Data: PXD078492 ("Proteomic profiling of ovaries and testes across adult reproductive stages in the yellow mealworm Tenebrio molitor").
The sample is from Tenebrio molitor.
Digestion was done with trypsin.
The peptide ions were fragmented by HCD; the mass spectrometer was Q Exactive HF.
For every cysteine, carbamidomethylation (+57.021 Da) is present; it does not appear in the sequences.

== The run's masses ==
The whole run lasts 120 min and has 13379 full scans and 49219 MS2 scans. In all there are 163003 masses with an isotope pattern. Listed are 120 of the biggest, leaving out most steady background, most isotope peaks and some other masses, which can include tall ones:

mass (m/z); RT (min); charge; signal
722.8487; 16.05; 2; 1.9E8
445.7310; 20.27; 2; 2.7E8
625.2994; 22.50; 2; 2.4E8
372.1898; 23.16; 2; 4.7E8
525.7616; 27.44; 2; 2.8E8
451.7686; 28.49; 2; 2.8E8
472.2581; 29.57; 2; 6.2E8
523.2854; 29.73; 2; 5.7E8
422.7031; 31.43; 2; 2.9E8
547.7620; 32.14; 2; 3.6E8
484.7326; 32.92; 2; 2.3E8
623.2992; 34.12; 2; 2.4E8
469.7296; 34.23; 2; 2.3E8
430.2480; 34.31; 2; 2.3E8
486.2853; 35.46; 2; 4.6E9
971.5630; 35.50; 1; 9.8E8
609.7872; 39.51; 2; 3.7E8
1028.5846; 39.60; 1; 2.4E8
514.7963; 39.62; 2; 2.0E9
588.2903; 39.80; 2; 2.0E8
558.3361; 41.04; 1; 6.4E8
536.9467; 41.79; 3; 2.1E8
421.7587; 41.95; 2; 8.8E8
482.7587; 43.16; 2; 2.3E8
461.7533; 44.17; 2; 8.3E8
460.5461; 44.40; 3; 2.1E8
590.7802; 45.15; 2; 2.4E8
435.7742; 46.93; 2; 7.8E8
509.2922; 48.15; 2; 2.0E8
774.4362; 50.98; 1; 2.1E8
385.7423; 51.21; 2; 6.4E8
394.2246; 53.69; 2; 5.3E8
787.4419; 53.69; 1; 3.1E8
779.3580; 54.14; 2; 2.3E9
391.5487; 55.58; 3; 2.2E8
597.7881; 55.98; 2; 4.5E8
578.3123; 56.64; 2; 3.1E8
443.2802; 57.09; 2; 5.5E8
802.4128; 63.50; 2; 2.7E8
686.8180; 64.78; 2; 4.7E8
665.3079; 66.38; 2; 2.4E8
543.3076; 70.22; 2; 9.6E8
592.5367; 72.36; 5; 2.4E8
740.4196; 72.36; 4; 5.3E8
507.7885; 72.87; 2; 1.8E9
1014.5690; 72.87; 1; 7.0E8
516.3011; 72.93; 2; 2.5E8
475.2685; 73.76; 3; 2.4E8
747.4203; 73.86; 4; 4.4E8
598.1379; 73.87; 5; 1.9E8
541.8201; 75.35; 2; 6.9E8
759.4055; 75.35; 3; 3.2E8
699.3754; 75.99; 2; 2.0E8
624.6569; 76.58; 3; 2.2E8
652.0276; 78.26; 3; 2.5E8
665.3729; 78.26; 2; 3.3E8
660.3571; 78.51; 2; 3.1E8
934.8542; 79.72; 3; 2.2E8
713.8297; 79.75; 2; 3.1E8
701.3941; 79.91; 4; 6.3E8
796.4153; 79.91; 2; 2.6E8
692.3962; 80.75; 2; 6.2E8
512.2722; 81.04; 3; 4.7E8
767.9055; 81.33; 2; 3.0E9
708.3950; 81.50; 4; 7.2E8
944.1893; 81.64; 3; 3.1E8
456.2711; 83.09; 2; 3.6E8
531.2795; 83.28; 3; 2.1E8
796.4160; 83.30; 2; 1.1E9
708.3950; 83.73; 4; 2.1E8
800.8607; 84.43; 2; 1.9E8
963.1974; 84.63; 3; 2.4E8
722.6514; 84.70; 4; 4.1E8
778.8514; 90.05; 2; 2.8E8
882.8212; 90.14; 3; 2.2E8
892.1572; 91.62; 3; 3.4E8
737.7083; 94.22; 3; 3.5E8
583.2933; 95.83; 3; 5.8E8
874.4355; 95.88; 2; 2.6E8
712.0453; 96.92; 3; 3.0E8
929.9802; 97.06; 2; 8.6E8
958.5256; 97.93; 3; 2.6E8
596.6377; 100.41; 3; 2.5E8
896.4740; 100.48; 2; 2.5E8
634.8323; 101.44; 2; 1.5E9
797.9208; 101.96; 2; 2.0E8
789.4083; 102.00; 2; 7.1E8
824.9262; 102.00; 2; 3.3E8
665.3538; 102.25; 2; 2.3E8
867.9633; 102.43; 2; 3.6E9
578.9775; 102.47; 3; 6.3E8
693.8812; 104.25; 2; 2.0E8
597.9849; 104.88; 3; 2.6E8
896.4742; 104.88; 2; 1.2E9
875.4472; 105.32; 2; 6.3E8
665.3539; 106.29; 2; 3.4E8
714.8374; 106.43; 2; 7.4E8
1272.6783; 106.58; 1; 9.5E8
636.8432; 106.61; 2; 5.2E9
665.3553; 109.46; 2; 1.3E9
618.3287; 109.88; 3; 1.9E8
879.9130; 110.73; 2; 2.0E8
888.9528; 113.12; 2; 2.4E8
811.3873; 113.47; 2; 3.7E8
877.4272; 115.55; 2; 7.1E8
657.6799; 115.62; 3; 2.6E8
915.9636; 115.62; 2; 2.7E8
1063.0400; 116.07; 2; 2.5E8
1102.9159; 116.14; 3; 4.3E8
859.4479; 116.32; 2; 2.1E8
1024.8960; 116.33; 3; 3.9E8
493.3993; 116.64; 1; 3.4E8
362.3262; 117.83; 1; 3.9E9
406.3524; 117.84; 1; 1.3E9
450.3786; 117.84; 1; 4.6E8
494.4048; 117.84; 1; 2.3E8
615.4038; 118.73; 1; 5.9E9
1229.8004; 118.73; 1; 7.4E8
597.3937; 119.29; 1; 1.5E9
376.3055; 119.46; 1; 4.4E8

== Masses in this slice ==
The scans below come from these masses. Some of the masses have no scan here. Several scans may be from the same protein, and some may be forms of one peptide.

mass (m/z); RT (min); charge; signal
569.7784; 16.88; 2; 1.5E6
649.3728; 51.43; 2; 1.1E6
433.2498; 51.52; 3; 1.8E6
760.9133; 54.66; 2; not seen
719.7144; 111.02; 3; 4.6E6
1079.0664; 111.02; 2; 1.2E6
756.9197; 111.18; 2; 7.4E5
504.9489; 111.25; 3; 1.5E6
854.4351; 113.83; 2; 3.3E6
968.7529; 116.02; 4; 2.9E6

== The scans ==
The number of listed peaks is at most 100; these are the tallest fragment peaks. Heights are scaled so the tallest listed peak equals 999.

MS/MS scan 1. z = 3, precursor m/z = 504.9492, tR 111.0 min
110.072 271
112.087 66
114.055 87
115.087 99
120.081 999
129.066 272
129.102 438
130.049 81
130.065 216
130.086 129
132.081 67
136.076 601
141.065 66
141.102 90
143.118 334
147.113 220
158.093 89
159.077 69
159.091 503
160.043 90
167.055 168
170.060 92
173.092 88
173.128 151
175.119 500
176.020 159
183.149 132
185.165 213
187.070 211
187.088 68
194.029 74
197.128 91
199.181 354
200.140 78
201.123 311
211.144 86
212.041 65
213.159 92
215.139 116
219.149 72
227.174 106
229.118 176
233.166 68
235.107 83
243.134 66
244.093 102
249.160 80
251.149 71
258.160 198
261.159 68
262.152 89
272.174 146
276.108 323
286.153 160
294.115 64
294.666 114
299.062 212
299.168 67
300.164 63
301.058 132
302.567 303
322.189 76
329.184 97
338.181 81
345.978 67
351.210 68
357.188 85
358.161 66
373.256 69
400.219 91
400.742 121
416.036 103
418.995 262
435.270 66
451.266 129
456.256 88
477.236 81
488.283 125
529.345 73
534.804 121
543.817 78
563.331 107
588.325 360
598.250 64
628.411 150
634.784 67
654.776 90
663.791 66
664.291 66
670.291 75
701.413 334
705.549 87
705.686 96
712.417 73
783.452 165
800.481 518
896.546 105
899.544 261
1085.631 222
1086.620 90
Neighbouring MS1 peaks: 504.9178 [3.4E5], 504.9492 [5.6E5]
Best match: AGEGIWVVLHLYR
Match confidence: very high
From: Protein midA homolog (GEV33_013937, A0A8J6LDE3)
Ions assigned: 136.076 imm(Y) | 800.481 y_6 | 159.091 imm(W) | 175.119 y_1 | 588.325 y_4 | 701.413 y_5 | 129.066 b_2 | 110.072 imm(H) | 899.544 y_7 | 1085.631 y_8 | 783.452 y_6-NH3 | 286.153 y_4-NH3²⁺ | 451.266 y_3 | 400.742 y_6²⁺ | 534.804 y_8-NH3²⁺ | 294.666 y_4²⁺ | 244.093 GEG internal | 158.093 y_1-NH3 | 338.181 y_2 | 351.210 y_5²⁺ | 112.087 imm(R-NH3)

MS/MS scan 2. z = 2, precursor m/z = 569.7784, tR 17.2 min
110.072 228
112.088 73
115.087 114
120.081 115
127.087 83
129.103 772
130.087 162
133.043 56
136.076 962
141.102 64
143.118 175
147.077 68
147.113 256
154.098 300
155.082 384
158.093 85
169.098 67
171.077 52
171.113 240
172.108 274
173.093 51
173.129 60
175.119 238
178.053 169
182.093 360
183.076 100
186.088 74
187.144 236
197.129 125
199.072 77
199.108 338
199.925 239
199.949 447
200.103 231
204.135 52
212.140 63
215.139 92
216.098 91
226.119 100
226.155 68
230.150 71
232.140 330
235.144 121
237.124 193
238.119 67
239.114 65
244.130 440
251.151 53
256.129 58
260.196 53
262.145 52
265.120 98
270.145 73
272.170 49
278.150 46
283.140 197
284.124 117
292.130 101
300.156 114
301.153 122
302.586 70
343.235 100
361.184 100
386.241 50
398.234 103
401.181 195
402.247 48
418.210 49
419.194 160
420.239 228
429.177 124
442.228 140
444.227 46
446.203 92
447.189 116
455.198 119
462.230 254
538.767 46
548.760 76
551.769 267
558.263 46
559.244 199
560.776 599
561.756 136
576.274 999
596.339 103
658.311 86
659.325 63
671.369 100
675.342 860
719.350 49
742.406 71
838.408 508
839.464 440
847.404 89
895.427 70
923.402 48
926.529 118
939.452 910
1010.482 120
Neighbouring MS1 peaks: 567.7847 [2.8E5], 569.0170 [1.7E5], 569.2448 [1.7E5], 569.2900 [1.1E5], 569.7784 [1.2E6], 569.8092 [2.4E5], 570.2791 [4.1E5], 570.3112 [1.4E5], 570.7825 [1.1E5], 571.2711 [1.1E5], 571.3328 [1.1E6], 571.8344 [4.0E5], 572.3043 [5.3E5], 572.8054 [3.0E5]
Best match: QATYVNTEGR
Match confidence: very high
From: Kinesin-like protein unc-104 (GEV33_013237, A0A8J6H897)
Ions assigned: 576.274 y_5 | 136.076 imm(Y) | 939.452 y_8 | 675.342 y_6 | 560.776 parent-H2O²⁺ | 838.408 y_7 | 155.082 AT-H2O internal | 182.093 b_2-H2O | 232.140 y_2 | 172.108 a_2 | 462.230 y_4 | 175.119 y_1 | 200.103 b_2 | 559.244 y_5-NH3 | 283.140 b_3-H2O | 237.124 TY-CO internal | 301.153 b_3 | 1010.482 y_9 | 284.124 b_3-NH3 | 447.189 b_4-NH3 | 361.184 y_3 | 183.076 b_2-NH3 | 265.120 TY internal | 446.203 b_4-H2O | 216.098 NT internal | 658.311 y_6-NH3 | 158.093 y_1-NH3 | 112.088 imm(R-NH3) | 173.093 AT internal | 558.263 y_5-H2O

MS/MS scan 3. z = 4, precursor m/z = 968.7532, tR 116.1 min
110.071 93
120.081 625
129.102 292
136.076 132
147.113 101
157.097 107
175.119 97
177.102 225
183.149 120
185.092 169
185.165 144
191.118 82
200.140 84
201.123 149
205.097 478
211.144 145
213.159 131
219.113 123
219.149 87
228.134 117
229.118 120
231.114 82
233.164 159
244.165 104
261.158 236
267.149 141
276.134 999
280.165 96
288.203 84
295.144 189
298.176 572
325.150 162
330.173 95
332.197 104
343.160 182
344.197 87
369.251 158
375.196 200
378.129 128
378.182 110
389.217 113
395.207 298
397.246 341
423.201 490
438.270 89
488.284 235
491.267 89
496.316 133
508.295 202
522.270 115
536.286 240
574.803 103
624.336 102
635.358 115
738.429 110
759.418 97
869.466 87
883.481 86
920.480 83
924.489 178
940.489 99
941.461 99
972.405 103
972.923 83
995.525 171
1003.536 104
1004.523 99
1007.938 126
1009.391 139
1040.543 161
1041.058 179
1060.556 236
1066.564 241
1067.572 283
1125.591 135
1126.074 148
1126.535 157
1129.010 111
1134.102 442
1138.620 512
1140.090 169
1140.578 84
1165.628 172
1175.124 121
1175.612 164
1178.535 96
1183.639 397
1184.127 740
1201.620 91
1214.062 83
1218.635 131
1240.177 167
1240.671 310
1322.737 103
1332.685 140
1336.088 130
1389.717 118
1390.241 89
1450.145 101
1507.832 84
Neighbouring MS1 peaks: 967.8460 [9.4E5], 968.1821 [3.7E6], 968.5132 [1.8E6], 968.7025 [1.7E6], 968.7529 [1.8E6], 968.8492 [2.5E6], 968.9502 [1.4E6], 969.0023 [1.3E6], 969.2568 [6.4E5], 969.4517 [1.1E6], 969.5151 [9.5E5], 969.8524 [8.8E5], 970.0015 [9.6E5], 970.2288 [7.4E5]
Best match: FFLSELSGNVIDLCPVGALTSKPYSFTARPWEIR selected as M+1
Match confidence: high
From: Kinesin-like protein unc-104 (GEV33_013237, A0A8J6H897)
Ions assigned: 120.081 imm(F) | 1138.620 y_20²⁺ | 295.144 b_2 | 1175.612 y_9 | 1040.543 y_18²⁺ | 267.149 a_2 | 1332.685 y_23²⁺ | 136.076 imm(Y) | 1218.635 y_21²⁺ | 1175.124 b_22²⁺ | 1003.536 y_17-NH3²⁺ | 175.119 y_1 | 759.418 y_20³⁺ | 869.466 y_14²⁺ | 288.203 y_2

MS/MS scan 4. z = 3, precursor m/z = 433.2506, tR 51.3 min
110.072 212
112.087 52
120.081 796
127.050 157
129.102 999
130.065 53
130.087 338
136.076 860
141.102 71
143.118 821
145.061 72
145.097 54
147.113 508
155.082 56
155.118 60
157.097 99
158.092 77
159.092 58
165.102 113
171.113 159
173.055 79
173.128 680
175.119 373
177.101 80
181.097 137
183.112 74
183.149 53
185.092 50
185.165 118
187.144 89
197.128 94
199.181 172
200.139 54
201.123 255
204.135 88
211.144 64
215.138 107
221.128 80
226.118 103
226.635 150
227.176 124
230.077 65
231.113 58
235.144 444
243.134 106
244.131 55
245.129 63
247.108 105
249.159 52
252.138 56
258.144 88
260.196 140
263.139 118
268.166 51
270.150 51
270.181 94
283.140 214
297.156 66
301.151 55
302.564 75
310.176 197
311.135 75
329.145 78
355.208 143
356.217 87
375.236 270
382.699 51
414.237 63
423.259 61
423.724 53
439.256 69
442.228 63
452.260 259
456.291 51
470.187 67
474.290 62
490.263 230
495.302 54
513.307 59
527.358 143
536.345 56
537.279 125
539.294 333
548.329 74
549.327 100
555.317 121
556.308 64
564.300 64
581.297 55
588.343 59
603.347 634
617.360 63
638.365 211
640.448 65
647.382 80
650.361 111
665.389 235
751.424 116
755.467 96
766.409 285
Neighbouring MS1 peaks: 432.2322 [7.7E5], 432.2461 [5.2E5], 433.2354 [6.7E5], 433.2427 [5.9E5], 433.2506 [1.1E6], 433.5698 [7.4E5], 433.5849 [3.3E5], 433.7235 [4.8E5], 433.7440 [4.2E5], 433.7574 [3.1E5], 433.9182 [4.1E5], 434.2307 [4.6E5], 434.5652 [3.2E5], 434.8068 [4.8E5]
Best match: AVEDKDIGPLIK
Match confidence: very high
From: Kinesin-like protein unc-104 (GEV33_013237, A0A8J6H897)
Ions assigned: 129.102 y_1-H2O | 143.118 a_2 | 147.113 y_1 | 130.087 y_1-NH3 | 171.113 b_2 | 527.358 y_5 | 260.196 y_2 | 555.317 y_10-H2O²⁺ | 263.139 b_5-H2O²⁺ | 755.467 y_7 | 187.144 y_3²⁺

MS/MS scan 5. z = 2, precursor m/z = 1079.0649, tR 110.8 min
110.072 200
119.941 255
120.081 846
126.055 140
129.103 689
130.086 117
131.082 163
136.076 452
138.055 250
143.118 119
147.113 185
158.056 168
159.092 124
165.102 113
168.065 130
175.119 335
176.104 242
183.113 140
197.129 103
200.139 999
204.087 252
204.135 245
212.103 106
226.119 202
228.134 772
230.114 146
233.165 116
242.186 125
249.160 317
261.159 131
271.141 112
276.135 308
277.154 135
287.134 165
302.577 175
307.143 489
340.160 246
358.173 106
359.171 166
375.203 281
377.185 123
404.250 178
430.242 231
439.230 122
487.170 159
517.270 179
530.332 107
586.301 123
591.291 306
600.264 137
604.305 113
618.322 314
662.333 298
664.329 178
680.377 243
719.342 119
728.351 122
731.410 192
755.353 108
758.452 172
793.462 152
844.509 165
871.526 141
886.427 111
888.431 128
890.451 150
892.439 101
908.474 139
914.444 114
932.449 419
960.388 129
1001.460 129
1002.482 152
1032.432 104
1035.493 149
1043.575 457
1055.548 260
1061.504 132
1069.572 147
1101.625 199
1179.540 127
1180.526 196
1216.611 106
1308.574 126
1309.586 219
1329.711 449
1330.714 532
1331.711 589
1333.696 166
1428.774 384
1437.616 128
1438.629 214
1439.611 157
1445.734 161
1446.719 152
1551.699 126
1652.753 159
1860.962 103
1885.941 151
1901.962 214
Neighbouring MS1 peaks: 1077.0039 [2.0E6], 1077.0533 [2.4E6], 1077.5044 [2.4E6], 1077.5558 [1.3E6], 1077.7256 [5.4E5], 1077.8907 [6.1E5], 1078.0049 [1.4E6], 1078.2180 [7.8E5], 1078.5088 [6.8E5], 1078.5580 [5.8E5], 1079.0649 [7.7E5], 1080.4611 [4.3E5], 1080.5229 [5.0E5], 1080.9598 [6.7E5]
Best match: ANDGELKPVDWETALLTVGK selected as M+1
Match confidence: low
From: Kinesin-like protein unc-104 (GEV33_013237, A0A8J6H897), if the peptide is right
Ions assigned: 129.103 y_1-H2O | 1331.711 y_12 | 1428.774 y_13 | 204.135 y_2 | 1438.629 b_13-NH3 | 147.113 y_1 | 404.250 y_4 | 487.170 b_5 | 1069.572 parent-H2O²⁺ | 600.264 b_6 | 159.092 imm(W) | 728.351 b_7 | 719.342 b_13-H2O²⁺ | 130.086 y_1-NH3 | 755.353 b_14-NH3²⁺

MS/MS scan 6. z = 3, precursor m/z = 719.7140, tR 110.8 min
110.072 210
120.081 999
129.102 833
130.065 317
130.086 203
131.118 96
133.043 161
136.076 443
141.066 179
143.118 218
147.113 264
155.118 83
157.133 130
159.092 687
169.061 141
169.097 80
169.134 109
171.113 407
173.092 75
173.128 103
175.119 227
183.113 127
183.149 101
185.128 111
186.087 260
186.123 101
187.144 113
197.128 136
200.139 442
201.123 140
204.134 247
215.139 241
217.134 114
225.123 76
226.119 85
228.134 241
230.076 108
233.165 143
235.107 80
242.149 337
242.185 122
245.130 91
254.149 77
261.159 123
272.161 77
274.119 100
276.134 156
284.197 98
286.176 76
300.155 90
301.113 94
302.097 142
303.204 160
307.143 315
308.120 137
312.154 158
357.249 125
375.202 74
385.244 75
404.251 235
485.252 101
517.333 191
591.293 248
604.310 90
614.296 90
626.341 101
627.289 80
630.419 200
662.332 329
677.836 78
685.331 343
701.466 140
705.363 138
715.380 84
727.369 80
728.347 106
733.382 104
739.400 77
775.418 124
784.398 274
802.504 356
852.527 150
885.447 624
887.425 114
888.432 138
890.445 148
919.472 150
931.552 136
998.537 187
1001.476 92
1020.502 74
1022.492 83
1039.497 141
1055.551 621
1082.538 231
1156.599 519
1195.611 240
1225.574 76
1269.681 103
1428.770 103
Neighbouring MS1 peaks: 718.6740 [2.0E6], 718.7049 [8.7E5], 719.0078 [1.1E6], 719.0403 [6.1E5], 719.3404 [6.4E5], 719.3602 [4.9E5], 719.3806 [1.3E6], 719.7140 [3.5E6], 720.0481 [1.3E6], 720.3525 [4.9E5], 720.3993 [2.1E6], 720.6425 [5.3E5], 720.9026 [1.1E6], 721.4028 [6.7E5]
Best match: ANDGELKPVDWETALLTVGK selected as M+1
Match confidence: very high
From: Kinesin-like protein unc-104 (GEV33_013237, A0A8J6H897)
Ions assigned: 129.102 y_1-H2O | 159.092 imm(W) | 802.504 y_8 | 147.113 y_1 | 186.087 b_2 | 204.134 y_2 | 404.251 y_4 | 130.086 y_1-NH3 | 630.419 y_6 | 517.333 y_5 | 303.204 y_3 | 312.154 PVD internal | 302.097 DGE internal | 169.061 b_2-NH3 | 1039.497 b_10 | 701.466 y_7 | 931.552 y_9 | 728.347 b_7 | 1428.770 y_13 | 186.123 y_2-H2O | 301.113 b_3 | 300.155 GEL internal | 1022.492 b_10-NH3 | 1225.574 b_11 | 286.176 y_3-NH3

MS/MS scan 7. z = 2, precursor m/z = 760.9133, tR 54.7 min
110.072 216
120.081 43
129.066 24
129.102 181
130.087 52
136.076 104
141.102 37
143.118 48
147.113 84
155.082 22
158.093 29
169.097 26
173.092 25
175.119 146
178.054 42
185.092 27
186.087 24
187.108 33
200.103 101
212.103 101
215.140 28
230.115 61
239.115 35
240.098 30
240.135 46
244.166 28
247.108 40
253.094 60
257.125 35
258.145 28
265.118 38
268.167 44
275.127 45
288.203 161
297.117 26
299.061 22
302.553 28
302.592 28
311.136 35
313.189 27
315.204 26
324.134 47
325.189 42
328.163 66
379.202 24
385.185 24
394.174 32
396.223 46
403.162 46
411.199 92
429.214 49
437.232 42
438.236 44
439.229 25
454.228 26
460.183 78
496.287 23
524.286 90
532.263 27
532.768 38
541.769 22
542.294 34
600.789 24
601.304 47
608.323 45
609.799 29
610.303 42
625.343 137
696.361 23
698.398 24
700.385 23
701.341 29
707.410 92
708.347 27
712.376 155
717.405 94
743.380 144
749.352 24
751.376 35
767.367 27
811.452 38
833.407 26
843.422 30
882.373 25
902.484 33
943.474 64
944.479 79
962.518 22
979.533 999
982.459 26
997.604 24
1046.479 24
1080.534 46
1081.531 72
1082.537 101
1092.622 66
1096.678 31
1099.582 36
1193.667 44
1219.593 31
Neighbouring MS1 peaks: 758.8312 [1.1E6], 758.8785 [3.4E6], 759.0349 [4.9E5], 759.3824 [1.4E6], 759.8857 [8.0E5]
Best match: AQQTLPAVSPPGQAR
Match confidence: very high
From: Kinesin-like protein unc-104 (GEV33_013237, A0A8J6H897)
Ions assigned: 979.533 y_10 | 712.376 y_7 | 175.119 y_1 | 625.343 y_6 | 200.103 b_2 | 411.199 b_4-H2O | 524.286 b_5-H2O | 328.163 b_3 | 1092.622 y_11 | 429.214 b_4 | 240.135 AVS-H2O internal | 608.323 y_6-NH3 | 268.167 PAV internal | 1193.667 y_12 | 811.452 y_8 | 257.125 GQA internal | 311.136 b_3-NH3 | 542.294 b_5 | 158.093 y_1-NH3 | 258.145 AVS internal | 962.518 y_10-NH3

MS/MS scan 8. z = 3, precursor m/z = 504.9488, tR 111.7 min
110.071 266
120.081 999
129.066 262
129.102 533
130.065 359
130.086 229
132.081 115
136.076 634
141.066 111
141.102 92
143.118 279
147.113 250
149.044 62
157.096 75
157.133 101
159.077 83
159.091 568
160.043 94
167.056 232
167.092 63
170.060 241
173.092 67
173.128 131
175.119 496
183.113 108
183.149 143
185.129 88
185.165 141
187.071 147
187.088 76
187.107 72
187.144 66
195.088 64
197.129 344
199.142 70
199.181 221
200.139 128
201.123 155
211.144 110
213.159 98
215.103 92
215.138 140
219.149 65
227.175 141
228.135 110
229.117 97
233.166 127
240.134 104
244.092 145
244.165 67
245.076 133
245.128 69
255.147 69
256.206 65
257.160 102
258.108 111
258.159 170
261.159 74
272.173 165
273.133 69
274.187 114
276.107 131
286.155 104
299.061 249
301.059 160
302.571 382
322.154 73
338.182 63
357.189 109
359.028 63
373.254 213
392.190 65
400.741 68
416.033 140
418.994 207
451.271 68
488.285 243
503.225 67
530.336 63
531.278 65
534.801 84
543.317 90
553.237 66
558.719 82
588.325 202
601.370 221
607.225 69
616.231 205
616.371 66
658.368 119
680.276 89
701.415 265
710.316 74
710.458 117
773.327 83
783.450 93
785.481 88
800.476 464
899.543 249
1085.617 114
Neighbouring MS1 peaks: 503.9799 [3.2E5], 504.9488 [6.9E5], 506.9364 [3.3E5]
The same precursor as scan 1. The peaks in common include that scan's y_2, y_3, y_4, y_5, y_6, y_6²⁺, y_7 and y_8.
Best match: AGEGIWVVLHLYR
Match confidence: very high
From: Protein midA homolog (GEV33_013937, A0A8J6LDE3)
Ions assigned: 136.076 imm(Y) | 159.091 imm(W) | 175.119 y_1 | 800.476 y_6 | 110.071 imm(H) | 701.415 y_5 | 129.066 b_2 | 899.543 y_7 | 588.325 y_4 | 244.092 GEG internal | 1085.617 y_8 | 258.108 b_3 | 357.189 GIW internal | 286.155 y_4-NH3²⁺ | 783.450 y_6-NH3 | 543.317 y_8²⁺ | 534.801 y_8-NH3²⁺ | 451.271 y_3 | 400.741 y_6²⁺ | 338.182 y_2

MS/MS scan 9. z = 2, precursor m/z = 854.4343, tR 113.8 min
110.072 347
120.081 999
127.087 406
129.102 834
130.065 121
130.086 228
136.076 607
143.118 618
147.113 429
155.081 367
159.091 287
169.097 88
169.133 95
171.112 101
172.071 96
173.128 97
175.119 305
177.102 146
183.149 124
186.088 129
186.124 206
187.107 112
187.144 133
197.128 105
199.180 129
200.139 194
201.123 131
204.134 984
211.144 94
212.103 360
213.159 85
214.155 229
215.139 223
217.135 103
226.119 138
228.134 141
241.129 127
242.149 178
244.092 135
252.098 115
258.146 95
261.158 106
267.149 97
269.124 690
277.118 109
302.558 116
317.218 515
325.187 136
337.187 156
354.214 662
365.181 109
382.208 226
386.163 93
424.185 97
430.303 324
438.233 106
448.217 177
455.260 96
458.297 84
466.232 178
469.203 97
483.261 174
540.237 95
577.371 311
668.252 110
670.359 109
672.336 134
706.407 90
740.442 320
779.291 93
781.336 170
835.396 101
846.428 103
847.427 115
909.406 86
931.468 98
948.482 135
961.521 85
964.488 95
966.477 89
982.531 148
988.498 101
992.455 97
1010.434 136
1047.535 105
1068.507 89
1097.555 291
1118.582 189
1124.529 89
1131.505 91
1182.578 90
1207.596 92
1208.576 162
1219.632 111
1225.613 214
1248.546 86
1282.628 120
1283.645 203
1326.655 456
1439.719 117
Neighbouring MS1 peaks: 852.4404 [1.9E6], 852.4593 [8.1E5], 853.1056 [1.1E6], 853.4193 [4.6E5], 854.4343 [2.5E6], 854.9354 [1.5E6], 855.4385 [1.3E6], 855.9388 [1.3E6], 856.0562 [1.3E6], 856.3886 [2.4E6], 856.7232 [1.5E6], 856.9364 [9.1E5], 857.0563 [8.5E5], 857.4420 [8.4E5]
Best match: GPNLTQDEFEFLIGK
Match confidence: very high
From: Protein midA homolog (GEV33_013937, A0A8J6LDE3)
Ions assigned: 120.081 imm(F) | 204.134 y_2 | 129.102 y_1-H2O | 269.124 b_3 | 354.214 a_4 | 317.218 y_3 | 1326.655 y_11 | 147.113 y_1 | 127.087 a_2 | 155.081 b_2 | 430.303 y_4 | 577.371 y_5 | 1097.555 y_9 | 130.086 y_1-NH3 | 382.208 b_4 | 1225.613 y_10 | 186.124 y_2-H2O | 466.232 b_5-NH3 | 483.261 b_5 | 1208.576 y_10-NH3 | 982.531 y_8 | 325.187 PNL internal | 241.129 a_3 | 252.098 b_3-NH3 | 187.107 y_2-NH3 | 365.181 b_4-NH3 | 424.185 FEF internal | 455.260 a_5 | 1207.596 y_10-H2O | 1131.505 b_10 | 706.407 y_6

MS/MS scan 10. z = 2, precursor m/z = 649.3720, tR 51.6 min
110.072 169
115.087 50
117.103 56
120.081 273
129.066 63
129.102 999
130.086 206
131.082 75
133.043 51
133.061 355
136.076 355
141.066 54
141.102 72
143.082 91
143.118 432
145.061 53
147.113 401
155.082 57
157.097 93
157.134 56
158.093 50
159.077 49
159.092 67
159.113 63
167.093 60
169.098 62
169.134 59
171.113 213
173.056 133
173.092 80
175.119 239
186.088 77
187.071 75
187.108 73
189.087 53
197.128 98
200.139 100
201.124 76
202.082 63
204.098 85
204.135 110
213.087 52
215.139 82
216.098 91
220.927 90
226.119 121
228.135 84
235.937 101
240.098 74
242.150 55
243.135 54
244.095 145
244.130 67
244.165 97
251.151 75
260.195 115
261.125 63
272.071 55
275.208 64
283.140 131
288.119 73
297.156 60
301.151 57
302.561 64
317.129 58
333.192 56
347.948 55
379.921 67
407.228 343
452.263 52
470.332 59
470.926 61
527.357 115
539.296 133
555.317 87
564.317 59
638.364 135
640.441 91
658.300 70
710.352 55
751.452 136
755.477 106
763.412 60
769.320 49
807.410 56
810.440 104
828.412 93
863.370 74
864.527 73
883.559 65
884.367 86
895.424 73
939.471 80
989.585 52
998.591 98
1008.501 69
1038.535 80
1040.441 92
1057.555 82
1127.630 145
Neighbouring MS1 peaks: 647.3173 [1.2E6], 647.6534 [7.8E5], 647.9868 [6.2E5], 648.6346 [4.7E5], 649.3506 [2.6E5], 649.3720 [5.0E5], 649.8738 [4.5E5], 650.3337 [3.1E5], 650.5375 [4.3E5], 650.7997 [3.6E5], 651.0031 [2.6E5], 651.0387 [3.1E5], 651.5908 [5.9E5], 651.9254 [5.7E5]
The same neutral mass as scan 4, at another charge and at about the same time. Shared peaks include scan 4's b_2, y_1, y_2, y_5 and y_7.
Best match: AVEDKDIGPLIK
Match confidence: very high
From: Kinesin-like protein unc-104 (GEV33_013237, A0A8J6H897)
Ions assigned: 129.102 y_1-H2O | 143.118 a_2 | 147.113 y_1 | 171.113 b_2 | 130.086 y_1-NH3 | 1127.630 y_10 | 260.195 y_2 | 527.357 y_5 | 755.477 y_7 | 998.591 y_9 | 828.412 b_8 | 640.441 y_6 | 555.317 y_10-H2O²⁺ | 1038.535 b_10 | 658.300 b_6 | 883.559 y_8 | 470.332 y_4 | 564.317 y_10²⁺

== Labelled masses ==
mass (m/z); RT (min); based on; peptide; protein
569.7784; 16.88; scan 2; QATYVNTEGR; Kinesin-like protein unc-104 (A0A8J6H897)
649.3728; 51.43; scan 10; AVEDKDIGPLIK; Kinesin-like protein unc-104 (A0A8J6H897)
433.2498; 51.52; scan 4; AVEDKDIGPLIK; Kinesin-like protein unc-104 (A0A8J6H897)
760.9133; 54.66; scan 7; AQQTLPAVSPPGQAR; Kinesin-like protein unc-104 (A0A8J6H897)
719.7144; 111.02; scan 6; ANDGELKPVDWETALLTVGK selected as M+1; Kinesin-like protein unc-104 (A0A8J6H897)
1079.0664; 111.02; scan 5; ANDGELKPVDWETALLTVGK selected as M+1 (only a guess); Kinesin-like protein unc-104 (A0A8J6H897), if the peptide is right
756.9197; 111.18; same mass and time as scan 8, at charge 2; AGEGIWVVLHLYR; Protein midA homolog (A0A8J6LDE3)
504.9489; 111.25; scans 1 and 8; AGEGIWVVLHLYR; Protein midA homolog (A0A8J6LDE3)
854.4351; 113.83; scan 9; GPNLTQDEFEFLIGK; Protein midA homolog (A0A8J6LDE3)
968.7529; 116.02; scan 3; FFLSELSGNVIDLCPVGALTSKPYSFTARPWEIR selected as M+1; Kinesin-like protein unc-104 (A0A8J6H897)

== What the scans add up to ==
- Scans 1, 8 and 9: 2 peptides of Protein midA homolog (GEV33_013937, A0A8J6LDE3). These scans cover residues 485-497 and 562-576 of its 1099 residues.
- Scans 2, 3, 4, 6, 7 and 10: 5 peptides of Kinesin-like protein unc-104 (GEV33_013237, A0A8J6H897). These scans cover residues 168-179, 222-255, 318-337 and 597-621 of its 1448 residues. Scan 5 may belong here too.